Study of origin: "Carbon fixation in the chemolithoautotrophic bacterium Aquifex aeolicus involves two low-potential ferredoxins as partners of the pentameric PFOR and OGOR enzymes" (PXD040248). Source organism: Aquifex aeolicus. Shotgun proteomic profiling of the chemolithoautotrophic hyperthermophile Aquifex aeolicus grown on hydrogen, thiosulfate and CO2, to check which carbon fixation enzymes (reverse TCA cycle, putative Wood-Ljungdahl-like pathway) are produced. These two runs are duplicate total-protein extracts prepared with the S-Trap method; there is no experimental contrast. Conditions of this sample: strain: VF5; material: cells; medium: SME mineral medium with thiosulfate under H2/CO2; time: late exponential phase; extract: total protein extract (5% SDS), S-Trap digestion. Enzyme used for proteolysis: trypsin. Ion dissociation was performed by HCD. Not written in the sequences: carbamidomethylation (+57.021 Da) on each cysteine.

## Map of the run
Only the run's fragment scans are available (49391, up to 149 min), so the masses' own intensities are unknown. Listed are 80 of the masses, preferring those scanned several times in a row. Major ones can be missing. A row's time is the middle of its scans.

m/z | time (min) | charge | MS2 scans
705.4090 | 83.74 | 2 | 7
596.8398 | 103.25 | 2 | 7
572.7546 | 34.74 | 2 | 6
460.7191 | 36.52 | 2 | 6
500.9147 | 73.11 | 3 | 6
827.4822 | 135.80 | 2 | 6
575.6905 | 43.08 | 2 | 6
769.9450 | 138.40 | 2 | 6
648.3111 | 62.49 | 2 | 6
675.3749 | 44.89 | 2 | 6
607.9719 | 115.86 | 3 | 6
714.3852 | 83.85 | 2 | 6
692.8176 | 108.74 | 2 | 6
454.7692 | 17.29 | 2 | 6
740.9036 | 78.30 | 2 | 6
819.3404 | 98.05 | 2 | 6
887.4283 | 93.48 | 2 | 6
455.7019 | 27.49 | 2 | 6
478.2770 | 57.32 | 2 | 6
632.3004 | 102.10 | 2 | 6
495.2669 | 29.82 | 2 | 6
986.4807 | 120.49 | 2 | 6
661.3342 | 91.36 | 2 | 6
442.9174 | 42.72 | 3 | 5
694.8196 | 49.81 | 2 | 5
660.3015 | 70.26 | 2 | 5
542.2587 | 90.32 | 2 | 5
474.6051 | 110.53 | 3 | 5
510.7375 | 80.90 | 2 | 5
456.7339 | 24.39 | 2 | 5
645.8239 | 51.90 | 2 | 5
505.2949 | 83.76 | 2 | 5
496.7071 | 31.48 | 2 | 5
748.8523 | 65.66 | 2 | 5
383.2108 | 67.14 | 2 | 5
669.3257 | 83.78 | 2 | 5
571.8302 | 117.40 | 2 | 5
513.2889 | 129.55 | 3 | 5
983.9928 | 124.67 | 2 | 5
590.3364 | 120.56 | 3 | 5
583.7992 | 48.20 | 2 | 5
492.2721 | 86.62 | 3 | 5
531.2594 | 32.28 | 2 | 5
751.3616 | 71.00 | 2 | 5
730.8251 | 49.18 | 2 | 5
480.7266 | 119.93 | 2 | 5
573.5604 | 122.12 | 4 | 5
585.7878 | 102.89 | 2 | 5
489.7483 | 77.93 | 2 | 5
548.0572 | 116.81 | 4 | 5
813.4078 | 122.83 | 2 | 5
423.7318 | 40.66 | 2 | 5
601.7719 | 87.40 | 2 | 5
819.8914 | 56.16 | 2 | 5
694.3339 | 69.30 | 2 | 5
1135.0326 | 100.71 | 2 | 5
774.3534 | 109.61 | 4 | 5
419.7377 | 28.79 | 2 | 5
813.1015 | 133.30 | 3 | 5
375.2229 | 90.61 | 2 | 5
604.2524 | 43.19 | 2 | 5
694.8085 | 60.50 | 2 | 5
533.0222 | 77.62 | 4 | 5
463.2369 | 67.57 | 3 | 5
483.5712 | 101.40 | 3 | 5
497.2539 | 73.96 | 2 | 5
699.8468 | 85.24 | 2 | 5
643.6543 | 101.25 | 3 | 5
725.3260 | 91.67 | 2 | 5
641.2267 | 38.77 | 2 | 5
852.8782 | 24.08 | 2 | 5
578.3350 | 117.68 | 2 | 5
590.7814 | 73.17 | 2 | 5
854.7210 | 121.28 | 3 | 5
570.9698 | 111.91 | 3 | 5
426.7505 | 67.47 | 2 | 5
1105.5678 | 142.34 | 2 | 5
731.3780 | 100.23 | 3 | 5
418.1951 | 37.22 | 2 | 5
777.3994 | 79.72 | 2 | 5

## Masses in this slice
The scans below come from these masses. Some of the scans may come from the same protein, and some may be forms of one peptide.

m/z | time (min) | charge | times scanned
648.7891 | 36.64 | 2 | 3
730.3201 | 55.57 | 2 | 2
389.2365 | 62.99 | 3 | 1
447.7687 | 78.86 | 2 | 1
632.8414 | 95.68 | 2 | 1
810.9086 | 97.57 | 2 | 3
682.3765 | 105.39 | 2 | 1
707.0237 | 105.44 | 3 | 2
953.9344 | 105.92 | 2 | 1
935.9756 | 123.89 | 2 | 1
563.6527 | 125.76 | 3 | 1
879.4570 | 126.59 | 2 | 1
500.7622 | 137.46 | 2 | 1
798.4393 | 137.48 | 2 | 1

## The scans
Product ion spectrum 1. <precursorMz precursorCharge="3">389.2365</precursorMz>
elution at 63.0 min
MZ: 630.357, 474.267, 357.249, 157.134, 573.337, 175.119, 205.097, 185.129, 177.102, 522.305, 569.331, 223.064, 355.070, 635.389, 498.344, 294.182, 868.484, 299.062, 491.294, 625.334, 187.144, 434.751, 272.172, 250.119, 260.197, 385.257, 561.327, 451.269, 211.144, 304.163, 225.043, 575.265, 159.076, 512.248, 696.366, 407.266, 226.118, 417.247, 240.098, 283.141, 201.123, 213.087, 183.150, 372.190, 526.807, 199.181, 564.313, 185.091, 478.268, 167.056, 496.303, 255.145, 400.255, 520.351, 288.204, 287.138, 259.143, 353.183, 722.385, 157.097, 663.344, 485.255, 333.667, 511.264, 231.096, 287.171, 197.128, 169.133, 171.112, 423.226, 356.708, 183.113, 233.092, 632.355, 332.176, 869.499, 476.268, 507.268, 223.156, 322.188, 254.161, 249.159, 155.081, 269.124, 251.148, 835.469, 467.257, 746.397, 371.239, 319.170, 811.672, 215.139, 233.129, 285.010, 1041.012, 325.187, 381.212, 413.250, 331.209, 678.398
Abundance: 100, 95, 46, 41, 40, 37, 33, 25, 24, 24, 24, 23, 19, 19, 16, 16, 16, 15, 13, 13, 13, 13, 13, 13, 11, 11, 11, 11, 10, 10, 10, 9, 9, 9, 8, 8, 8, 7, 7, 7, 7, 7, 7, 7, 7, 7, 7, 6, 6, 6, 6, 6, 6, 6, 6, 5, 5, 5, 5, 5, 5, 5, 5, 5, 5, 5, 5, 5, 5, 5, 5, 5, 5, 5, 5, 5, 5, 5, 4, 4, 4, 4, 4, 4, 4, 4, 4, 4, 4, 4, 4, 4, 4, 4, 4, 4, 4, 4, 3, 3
Candidates, best first:
* LALGNKPDPLK	80%
Peaks accounted for:
157.134 a2
185.129 b2
260.197 y2
357.249 y3
434.751 y8(2+)
451.269 b5-18
491.294 y9(2+)
526.807 y10(2+)
569.331 y5
868.484 y8

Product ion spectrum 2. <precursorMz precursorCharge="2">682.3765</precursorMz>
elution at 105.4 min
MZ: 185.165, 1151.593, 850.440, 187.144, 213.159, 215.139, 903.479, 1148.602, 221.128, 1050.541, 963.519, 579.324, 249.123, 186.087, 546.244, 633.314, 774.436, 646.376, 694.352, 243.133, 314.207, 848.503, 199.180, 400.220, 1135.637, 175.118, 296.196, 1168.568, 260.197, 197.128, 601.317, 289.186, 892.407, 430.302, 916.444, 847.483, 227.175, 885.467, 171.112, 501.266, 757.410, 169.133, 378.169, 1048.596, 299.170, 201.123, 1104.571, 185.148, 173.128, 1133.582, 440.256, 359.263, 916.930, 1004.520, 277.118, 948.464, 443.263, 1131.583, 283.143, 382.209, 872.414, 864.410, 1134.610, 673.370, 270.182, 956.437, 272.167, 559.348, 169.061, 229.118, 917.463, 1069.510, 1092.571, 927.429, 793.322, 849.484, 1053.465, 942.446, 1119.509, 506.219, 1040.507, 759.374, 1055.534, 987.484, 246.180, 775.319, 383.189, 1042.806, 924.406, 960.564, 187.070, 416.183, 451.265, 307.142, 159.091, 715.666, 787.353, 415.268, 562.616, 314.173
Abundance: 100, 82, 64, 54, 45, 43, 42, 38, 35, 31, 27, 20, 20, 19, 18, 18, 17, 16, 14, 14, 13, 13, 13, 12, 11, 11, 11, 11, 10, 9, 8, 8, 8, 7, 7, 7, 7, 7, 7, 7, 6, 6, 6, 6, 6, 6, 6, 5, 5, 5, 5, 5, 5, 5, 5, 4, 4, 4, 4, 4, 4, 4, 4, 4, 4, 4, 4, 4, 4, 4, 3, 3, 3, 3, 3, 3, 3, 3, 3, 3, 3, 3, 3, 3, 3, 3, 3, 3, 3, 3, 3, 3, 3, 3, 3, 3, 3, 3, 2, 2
Candidates, best first:
* VITFEQSEAVLK	99%
Peaks accounted for:
185.165 a2
213.159 b2
260.197 y2
296.196 b3-18
314.207 b3
359.263 y3
430.302 y4
443.263 b4-18
559.348 y5
646.376 y6
673.370 parent-18(2+)
757.410 y7-17
774.436 y7
885.467 y8-18
903.479 y8
916.444 b8-18
987.484 b9-18
1050.541 y9
1133.582 y10-18
1151.593 y10

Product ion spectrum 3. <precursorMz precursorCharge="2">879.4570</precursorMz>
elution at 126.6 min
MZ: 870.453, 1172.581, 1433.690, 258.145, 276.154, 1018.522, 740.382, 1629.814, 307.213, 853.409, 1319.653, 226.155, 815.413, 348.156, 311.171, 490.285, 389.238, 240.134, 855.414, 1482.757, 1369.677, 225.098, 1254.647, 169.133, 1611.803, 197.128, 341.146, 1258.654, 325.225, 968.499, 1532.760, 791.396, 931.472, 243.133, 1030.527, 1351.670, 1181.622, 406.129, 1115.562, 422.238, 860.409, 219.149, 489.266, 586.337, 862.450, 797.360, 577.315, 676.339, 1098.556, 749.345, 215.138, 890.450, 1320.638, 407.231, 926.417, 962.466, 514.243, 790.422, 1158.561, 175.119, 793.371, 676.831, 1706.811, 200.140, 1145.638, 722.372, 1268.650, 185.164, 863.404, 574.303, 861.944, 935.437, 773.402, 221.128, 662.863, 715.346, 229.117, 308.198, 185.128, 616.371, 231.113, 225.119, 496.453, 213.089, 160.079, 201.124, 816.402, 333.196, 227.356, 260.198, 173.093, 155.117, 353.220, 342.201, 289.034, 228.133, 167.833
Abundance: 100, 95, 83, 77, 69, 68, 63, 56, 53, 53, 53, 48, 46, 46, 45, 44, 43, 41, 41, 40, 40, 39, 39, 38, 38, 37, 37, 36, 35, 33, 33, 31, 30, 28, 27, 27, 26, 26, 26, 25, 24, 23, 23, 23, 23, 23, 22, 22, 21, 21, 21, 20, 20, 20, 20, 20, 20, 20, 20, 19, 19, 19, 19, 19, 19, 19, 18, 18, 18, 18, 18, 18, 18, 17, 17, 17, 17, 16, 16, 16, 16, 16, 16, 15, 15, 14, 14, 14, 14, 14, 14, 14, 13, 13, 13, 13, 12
Candidates, best first:
* KPVNFGFLDYSTLEK	99%
Peaks accounted for:
169.133 int. PV-28
197.128 int. PV
201.124 int. LD-28
215.138 int. TL
226.155 b2
229.117 int. LD
243.133 int. LE
258.145 y2-18
276.154 y2
307.213 b3-18
308.198 b3-17
311.171 int. PVN
325.225 b3
389.238 y3
422.238 b4-17
490.285 y4
577.315 y5
586.337 b5
676.339 b12-18(2+)
676.831 b12-17(2+)
722.372 y6-18
740.382 y6
773.402 b7-17
790.422 b7
815.413 y14(2+)
855.414 y7
870.453 parent-18(2+)
968.499 y8
1018.522 b9
1115.562 y9
1172.581 y10
1319.653 y11
1351.670 b12-18
1369.677 b12
1433.690 y12
1482.757 b13
1532.760 y13
1611.803 b14
1629.814 y14

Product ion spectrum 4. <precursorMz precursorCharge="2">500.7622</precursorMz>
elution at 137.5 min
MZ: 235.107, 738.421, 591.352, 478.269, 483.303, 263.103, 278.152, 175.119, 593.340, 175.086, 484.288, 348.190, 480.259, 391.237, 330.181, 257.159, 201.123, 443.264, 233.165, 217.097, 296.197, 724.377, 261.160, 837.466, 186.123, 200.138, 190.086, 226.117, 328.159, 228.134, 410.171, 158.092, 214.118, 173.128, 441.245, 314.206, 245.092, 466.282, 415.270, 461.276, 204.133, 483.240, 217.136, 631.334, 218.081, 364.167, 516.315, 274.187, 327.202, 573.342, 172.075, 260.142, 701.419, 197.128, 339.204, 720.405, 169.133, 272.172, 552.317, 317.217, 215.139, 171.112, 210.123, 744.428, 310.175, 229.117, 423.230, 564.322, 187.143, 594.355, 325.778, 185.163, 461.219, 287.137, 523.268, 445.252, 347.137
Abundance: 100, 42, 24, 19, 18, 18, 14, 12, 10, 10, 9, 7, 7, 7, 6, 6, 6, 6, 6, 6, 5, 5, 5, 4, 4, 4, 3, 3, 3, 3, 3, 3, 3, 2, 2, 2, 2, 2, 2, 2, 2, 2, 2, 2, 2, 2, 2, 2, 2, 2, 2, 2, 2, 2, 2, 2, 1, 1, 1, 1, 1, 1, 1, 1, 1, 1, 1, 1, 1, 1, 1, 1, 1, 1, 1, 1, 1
Candidates, best first:
* DFFLSLMK	99%
Peaks accounted for:
173.128 int. LS-28
201.123 int. LS
233.165 int. FL-28
235.107 a2
245.092 b2-18
260.142 y2-18
261.160 int. FL
263.103 b2
278.152 y2
296.197 int. LSL-18
314.206 int. LSL
330.181 int. FLS-18
348.190 int. FLS
391.237 y3
410.171 b3
461.276 int. FLSL
478.269 y4
573.342 y5-18
591.352 y5
720.405 y6-18
738.421 y6

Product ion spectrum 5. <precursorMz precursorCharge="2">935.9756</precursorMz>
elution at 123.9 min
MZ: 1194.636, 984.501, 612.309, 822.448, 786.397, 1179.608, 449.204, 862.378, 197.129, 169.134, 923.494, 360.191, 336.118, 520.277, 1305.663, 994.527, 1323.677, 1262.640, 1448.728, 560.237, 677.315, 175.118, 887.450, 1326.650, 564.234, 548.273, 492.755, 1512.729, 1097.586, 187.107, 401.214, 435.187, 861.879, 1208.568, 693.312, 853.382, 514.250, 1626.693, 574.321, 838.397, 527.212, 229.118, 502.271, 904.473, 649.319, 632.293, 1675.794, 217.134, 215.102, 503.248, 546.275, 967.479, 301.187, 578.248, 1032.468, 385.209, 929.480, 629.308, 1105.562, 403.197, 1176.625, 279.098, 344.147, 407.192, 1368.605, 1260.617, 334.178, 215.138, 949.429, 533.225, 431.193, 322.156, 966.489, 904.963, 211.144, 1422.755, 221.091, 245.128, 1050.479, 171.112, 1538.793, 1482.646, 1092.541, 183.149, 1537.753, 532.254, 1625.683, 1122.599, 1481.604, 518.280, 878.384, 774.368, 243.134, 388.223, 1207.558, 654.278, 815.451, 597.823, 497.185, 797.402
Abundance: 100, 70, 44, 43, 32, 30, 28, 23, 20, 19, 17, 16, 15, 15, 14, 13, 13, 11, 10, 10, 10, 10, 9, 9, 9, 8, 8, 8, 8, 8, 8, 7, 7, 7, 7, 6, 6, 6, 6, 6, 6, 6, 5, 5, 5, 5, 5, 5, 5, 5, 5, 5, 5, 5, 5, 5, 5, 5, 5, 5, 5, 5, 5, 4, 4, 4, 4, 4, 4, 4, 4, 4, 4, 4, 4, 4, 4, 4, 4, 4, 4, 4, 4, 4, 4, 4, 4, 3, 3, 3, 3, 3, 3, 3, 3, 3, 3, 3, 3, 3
Candidates, best first:
* LGYDVEPLPTPDNEALK	99%
Peaks accounted for:
171.112 b2
334.178 b3
336.118 int. GYD
344.147 int. DVE
431.193 b4-18
435.187 int. GYDV
449.204 b4
492.755 y9(2+)
520.277 a5
527.212 int. PDNEA
548.273 b5
574.321 y5
597.823 y11(2+)
649.319 a6
654.278 int. PTPDNE
677.315 b6
774.368 b7
786.397 y7
887.450 b8
966.489 b9-18
967.479 y9-17
984.501 b9
1097.586 y10
1176.625 y11-18
1194.636 y11
1305.663 y12-18
1323.677 y12
1422.755 y13

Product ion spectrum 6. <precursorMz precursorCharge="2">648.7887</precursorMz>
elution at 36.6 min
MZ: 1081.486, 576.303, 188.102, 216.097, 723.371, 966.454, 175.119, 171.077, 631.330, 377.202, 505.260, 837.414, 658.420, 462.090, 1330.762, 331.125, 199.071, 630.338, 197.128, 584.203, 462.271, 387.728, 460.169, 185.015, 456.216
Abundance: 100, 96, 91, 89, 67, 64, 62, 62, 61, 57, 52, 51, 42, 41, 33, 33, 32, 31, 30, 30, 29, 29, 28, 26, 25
Candidates, best first:
* NTDENFAQTEK	99%
Peaks accounted for:
188.102 a2
199.071 b2-17
216.097 b2
331.125 b3
377.202 y3
460.169 b4
505.260 y4
576.303 y5
723.371 y6
837.414 y7
966.454 y8
1081.486 y9

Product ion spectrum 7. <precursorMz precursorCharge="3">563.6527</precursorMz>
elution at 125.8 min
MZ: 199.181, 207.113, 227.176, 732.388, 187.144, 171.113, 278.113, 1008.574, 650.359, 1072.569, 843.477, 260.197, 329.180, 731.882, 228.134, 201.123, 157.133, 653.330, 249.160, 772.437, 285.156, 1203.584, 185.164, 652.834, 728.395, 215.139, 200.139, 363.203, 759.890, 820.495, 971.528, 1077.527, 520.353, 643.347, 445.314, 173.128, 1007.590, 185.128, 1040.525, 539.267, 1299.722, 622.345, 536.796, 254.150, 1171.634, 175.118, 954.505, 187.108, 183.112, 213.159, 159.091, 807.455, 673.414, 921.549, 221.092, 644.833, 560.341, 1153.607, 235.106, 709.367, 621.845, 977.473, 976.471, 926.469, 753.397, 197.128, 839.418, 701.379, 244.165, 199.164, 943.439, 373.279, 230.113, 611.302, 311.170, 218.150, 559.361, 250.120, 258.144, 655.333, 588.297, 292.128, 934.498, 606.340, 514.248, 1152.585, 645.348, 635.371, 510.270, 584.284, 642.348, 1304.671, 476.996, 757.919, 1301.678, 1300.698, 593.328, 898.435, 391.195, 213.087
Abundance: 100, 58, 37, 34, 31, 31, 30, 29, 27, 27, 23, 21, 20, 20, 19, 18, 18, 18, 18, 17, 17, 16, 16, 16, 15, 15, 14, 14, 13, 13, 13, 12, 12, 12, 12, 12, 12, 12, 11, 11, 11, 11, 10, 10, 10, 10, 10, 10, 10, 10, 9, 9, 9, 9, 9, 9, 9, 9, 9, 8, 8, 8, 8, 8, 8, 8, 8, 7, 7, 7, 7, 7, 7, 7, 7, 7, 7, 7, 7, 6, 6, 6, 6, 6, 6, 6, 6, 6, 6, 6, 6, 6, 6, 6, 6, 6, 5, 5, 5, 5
Candidates, best first:
* ILYGGLTQAHDFLIK	99%
Peaks accounted for:
187.144 y3(2+)
199.181 a2
227.176 b2
228.134 int. GGL
260.197 y2
278.113 int. YGG
329.180 int. GGLT
373.279 y3
391.195 int. LYGG
520.353 y4
536.796 y9(2+)
593.328 y10(2+)
621.845 y11(2+)
622.345 y11(2+) iso1
635.371 y5
650.359 y12(2+)
731.882 y13(2+)
732.388 y13(2+) iso1
772.437 y6
843.477 y7
954.505 y8-17
971.528 y8
1072.569 y9
1152.585 b11-17
1299.722 y12

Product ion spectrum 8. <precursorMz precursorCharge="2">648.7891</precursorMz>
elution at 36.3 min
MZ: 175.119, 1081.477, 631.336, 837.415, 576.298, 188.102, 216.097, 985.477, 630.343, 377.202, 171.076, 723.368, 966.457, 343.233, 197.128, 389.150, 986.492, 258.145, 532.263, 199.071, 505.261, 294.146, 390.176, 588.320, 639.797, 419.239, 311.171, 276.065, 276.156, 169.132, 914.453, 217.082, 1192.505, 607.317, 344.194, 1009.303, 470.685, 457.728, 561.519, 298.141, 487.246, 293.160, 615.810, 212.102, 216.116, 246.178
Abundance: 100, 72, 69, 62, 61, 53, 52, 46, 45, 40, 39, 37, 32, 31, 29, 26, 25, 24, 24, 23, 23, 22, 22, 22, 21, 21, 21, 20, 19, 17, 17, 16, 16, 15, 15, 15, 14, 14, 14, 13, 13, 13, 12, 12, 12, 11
The same precursor as scan 6 and at about the same time. The peaks in common include scan 6's b2, y3, y4, y5, y6, y7, y8 and y9.
Candidates, best first:
* NTDENFAQTEK	99%
Peaks accounted for:
188.102 a2
199.071 b2-17
216.097 b2
258.145 y2-18
276.156 y2
377.202 y3
487.246 y4-18
505.261 y4
576.298 y5
723.368 y6
837.415 y7
966.457 y8
1081.477 y9

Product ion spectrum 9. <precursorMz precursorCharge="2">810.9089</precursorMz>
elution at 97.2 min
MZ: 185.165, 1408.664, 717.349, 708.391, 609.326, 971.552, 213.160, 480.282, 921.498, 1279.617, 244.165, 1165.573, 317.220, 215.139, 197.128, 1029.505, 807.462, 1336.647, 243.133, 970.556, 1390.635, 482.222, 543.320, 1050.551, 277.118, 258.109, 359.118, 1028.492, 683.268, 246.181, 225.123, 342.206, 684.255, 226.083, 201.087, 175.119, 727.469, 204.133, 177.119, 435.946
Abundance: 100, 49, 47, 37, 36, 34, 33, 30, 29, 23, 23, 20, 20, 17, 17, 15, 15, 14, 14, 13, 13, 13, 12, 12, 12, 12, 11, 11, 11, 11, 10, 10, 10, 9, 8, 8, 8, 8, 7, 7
Candidates, best first:
* VIENDENVVEYAVK	99%
Peaks accounted for:
185.165 a2
213.160 b2
215.139 int. IE-28
225.123 int. IE-18
243.133 int. IE
246.181 y2
317.220 y3
342.206 b3
359.118 int. END
480.282 y4
609.326 y5
708.391 y6
807.462 y7
921.498 y8
1050.551 y9
1165.573 y10
1279.617 y11
1390.635 y12-18
1408.664 y12

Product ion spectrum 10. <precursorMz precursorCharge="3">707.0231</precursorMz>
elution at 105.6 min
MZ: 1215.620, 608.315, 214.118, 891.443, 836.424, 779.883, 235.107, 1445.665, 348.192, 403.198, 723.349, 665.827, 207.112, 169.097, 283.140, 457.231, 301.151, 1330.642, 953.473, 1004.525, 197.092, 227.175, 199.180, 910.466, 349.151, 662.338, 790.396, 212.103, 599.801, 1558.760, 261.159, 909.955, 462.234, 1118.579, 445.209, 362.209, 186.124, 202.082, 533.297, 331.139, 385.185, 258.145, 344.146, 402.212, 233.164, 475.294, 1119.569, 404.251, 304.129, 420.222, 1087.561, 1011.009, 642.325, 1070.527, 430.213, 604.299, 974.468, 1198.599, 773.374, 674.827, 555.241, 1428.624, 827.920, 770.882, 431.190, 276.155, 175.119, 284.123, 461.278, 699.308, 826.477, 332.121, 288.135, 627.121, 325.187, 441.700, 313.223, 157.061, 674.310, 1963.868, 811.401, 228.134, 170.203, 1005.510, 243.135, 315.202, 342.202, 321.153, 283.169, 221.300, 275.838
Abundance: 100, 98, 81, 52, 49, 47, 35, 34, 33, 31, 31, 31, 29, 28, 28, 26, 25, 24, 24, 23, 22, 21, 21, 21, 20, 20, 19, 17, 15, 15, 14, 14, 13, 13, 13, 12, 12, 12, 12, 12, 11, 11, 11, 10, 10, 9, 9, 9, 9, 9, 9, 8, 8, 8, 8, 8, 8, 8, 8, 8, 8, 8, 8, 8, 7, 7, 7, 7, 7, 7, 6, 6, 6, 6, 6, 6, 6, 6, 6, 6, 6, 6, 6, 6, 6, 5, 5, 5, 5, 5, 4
Candidates, best first:
* VNSFLLDDPNLTQEEKEK	99%
Peaks accounted for:
186.124 a2
197.092 b2-17
199.180 int. LL-28
202.082 int. NS
207.112 int. SF-28
212.103 int. PN
214.118 b2
227.175 int. LL
228.134 int. NL
233.164 int. FL-28
235.107 int. SF
258.145 y2-18
261.159 int. FL
276.155 y2
283.140 b3-18
284.123 b3-17
301.151 b3
325.187 int. PNL
331.139 int. NSF-18
342.202 int. LLD
344.146 int. LDD
348.192 int. SFL
349.151 int. NSF
404.251 y3
430.213 b4-18
431.190 b4-17
457.231 int. LLDD
461.278 int. SFLL
462.234 int. NSFL
533.297 y4
599.801 y10-17(2+)
608.315 y10(2+)
662.338 y5
665.827 y11(2+)
723.349 y12(2+)
770.882 y13-18(2+)
773.374 y6-17
779.883 y13(2+)
790.396 y6
827.920 y14-17(2+)
836.424 y14(2+)
891.443 y7
909.955 y15(2+)
953.473 y16(2+)
1004.525 y8
1118.579 y9
1198.599 y10-17
1215.620 y10
1330.642 y11
1445.665 y12
1558.760 y13

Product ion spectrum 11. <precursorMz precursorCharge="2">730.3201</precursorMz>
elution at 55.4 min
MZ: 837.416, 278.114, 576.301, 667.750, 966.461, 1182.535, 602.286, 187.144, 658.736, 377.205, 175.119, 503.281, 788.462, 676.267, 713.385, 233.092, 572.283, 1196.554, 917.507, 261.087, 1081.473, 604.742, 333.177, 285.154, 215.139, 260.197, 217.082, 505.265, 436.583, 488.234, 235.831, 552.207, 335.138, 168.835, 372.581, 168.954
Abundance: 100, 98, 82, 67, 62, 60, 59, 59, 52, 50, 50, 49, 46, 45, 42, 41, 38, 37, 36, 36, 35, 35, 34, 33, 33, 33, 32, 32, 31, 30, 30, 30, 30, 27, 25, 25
Against scan 8, the neutral mass is about 163.06 Da heavier. Shared peaks include that scan's y3, y4, y5, y7 and y8.
Candidates, best first:
* YNTDENFAQTEK	99%
Peaks accounted for:
261.087 b2-17
278.114 b2
377.205 y3
488.234 y4-17
505.265 y4
576.301 y5
837.416 y7
966.461 y8
1182.535 y10

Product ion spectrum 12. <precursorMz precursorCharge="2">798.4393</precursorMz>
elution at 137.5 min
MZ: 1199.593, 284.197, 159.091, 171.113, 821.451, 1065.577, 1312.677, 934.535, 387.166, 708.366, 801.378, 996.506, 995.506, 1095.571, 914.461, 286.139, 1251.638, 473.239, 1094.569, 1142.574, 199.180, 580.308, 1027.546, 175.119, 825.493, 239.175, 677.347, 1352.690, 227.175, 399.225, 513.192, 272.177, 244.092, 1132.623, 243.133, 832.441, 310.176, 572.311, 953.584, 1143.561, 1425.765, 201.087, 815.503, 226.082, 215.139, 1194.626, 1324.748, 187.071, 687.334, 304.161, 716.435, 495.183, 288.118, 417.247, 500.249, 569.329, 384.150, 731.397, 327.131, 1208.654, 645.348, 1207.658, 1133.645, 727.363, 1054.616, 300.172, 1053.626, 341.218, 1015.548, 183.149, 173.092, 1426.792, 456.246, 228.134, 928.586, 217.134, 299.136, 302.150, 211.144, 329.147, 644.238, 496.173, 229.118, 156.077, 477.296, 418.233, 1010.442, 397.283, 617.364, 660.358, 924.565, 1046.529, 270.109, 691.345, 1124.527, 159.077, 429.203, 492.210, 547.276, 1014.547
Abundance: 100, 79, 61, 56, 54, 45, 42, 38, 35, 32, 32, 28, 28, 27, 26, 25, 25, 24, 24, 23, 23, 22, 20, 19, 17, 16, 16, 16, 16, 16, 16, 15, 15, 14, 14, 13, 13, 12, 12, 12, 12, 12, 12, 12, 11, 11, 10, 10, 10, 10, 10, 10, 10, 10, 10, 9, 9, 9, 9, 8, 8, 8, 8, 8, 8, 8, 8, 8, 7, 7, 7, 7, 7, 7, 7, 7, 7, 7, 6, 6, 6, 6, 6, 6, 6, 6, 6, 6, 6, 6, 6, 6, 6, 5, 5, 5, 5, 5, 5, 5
Candidates, best first:
* AVILGDLINDVYYK	99%
Peaks accounted for:
171.113 b2
284.197 b3
286.139 int. LGD
310.176 y2
329.147 int. NDV
341.218 int. LIN
397.283 b4
399.225 int. ILGD
456.246 int. DLIN
473.239 y3
492.210 int. NDVY
569.329 b6
572.311 y4
687.334 y5
801.378 y6
914.461 y7
1027.546 y8
1142.574 y9
1199.593 y10
1312.677 y11
1425.765 y12
Another precursor seems to contribute: ENTGEMLLQYLER, 2+, precursor 798.39. Ions: y1 175.119, b2 244.092, y2 304.161, y3 417.247, y4 580.308, y5 708.366, y6 821.451, y7 934.535, y8 1065.577, y9 1194.626, y10 1251.638, y11 1352.690

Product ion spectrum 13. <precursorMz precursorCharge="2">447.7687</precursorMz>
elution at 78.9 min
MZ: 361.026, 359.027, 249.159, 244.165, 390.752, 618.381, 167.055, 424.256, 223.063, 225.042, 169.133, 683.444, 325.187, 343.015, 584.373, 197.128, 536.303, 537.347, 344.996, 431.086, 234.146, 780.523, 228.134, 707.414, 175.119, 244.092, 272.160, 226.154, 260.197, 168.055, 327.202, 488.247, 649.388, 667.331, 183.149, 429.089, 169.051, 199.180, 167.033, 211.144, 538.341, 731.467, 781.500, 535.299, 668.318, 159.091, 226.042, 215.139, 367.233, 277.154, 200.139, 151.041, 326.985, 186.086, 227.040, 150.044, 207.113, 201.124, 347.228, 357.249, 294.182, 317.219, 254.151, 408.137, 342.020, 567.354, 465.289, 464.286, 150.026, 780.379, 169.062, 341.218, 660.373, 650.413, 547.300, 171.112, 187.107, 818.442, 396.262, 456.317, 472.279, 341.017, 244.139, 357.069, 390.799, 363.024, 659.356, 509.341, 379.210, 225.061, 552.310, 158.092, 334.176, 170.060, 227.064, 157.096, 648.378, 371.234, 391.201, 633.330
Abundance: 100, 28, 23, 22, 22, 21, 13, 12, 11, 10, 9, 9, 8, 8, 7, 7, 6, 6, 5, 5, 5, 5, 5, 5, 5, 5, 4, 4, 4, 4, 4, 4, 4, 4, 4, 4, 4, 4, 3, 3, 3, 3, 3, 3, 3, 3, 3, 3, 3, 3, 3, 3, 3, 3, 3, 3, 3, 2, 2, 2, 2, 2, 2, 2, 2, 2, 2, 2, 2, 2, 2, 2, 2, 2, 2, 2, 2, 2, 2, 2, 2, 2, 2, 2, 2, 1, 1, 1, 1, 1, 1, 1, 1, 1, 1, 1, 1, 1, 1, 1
Candidates, best first:
* YIGITISK	90%
Peaks accounted for:
234.146 y2
249.159 a2
277.154 b2
334.176 b3
347.228 y3
618.381 y6
731.467 y7

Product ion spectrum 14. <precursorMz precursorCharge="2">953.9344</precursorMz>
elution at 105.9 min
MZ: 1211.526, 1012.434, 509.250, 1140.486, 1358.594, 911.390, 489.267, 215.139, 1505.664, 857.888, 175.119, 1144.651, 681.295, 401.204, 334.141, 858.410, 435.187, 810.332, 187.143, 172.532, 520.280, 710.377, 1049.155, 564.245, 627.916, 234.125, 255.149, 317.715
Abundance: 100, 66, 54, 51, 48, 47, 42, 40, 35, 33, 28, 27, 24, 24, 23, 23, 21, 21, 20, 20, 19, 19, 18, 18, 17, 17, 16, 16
Candidates, best first:
* ITGEFFAQTTEGDGNYR selected as M+1	99%
Peaks accounted for:
175.119 y1
187.143 a2
215.139 b2
334.141 int. GEF
401.204 b4
435.187 int. TGEF
509.250 y4
681.295 y6
810.332 y7
911.390 y8
1012.434 y9
1140.486 y10
1211.526 y11
1358.594 y12
1505.664 y13

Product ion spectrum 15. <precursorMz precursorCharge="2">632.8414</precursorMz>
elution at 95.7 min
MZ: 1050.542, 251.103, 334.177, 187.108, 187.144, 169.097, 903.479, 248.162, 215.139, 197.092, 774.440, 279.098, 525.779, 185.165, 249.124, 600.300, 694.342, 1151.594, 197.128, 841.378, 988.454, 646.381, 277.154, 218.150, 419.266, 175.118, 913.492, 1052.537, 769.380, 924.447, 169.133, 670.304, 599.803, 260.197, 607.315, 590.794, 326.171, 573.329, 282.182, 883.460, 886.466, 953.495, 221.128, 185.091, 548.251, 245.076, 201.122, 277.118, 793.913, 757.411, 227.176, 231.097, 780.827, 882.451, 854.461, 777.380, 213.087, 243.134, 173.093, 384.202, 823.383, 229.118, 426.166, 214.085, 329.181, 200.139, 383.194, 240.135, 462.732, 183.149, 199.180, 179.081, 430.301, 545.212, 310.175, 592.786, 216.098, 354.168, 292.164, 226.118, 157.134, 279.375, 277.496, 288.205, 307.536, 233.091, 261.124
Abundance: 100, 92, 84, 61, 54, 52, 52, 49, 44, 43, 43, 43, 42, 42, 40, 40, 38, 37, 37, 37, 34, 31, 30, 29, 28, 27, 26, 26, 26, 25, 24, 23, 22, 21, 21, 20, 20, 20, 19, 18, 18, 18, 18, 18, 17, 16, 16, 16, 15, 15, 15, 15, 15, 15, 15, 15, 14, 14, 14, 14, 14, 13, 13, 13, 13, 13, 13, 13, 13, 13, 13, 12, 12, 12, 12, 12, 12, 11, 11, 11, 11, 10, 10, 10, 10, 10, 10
Relative to scan 2, this peptide measures about 99.07 Da lighter. Recurring here: scan 2's y2, y4, y6, y7, y8, y9 and y10. Moved by the same mass: scan 2's b3 to 215.139 (b2 here).
Candidates, best first:
* ITFEQSEAVLK	99%
Peaks accounted for:
187.144 a2
197.128 b2-18
215.139 b2
260.197 y2
430.301 y4
525.779 y9(2+)
646.381 y6
757.411 y7-17
774.440 y7
886.466 y8-17
903.479 y8
988.454 b9-17
1050.542 y9
1151.594 y10

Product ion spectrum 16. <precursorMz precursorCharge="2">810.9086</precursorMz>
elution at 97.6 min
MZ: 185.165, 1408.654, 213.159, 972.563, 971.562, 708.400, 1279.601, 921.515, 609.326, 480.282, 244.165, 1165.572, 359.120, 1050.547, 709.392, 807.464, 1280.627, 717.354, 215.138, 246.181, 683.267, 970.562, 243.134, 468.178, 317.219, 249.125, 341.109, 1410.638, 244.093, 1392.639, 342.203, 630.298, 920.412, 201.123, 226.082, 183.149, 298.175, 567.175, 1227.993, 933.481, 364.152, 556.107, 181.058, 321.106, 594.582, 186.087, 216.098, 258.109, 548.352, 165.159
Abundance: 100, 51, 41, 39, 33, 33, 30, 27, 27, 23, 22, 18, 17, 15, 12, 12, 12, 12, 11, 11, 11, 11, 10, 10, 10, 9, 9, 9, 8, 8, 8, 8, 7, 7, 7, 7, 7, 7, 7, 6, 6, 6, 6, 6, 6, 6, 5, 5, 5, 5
Same precursor as scan 9 and at about the same time. The peaks in common include that scan's y5, y6, y7, y8, y9, y10, y11 and y12.
Candidates, best first:
* VIENDENVVEYAVK	99%
Peaks accounted for:
185.165 a2
213.159 b2
215.138 int. IE-28
216.098 int. EN-28
226.082 int. EN-18
243.134 int. IE
244.093 int. EN
246.181 y2
317.219 y3
341.109 int. END-18
342.203 b3
359.120 int. END
364.152 int. EYA
480.282 y4
609.326 y5
708.400 y6
807.464 y7
921.515 y8
1050.547 y9
1165.572 y10
1279.601 y11
1408.654 y12

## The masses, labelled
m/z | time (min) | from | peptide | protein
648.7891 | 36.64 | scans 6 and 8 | NTDENFAQTEK | Gluconokinase (O66641)
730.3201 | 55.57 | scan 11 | YNTDENFAQTEK | Gluconokinase (O66641)
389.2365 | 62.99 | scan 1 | LALGNKPDPLK (uncertain) | Activator of (R)-2-hydroxyglutaryl-CoA dehydratase (O66632), if the peptide is right
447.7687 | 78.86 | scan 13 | YIGITISK | Gluconokinase (O66641)
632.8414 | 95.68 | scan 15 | ITFEQSEAVLK | Activator of (R)-2-hydroxyglutaryl-CoA dehydratase (O66632)
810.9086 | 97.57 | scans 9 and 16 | VIENDENVVEYAVK | Gluconokinase (O66641)
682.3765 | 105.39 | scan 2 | VITFEQSEAVLK | Activator of (R)-2-hydroxyglutaryl-CoA dehydratase (O66632)
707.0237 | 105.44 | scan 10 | VNSFLLDDPNLTQEEKEK | Gluconokinase (O66641)
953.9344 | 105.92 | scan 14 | ITGEFFAQTTEGDGNYR selected as M+1 | Activator of (R)-2-hydroxyglutaryl-CoA dehydratase (O66632)
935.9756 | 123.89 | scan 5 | LGYDVEPLPTPDNEALK | Activator of (R)-2-hydroxyglutaryl-CoA dehydratase (O66632)
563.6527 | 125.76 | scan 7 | ILYGGLTQAHDFLIK | Activator of (R)-2-hydroxyglutaryl-CoA dehydratase (O66632)
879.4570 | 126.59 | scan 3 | KPVNFGFLDYSTLEK | Gluconokinase (O66641)
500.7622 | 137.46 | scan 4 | DFFLSLMK | Activator of (R)-2-hydroxyglutaryl-CoA dehydratase (O66632)
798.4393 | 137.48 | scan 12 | AVILGDLINDVYYK | Activator of (R)-2-hydroxyglutaryl-CoA dehydratase (O66632)

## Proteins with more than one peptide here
- Scans 2, 4, 5, 7, 12, 14 and 15: 7 peptides of Activator of (R)-2-hydroxyglutaryl-CoA dehydratase (aq_276, O66632). These scans cover residues 3-17, 23-39, 113-124, 136-157 and 216-232 of its 458 residues. Scan 1 may belong here too.
- Scans 3, 6, 8, 9, 10, 11, 13 and 16: 6 peptides of Gluconokinase (aq_288, O66641). These scans cover residues 35-49, 83-96, 146-165 and 285-302 of its 322 residues.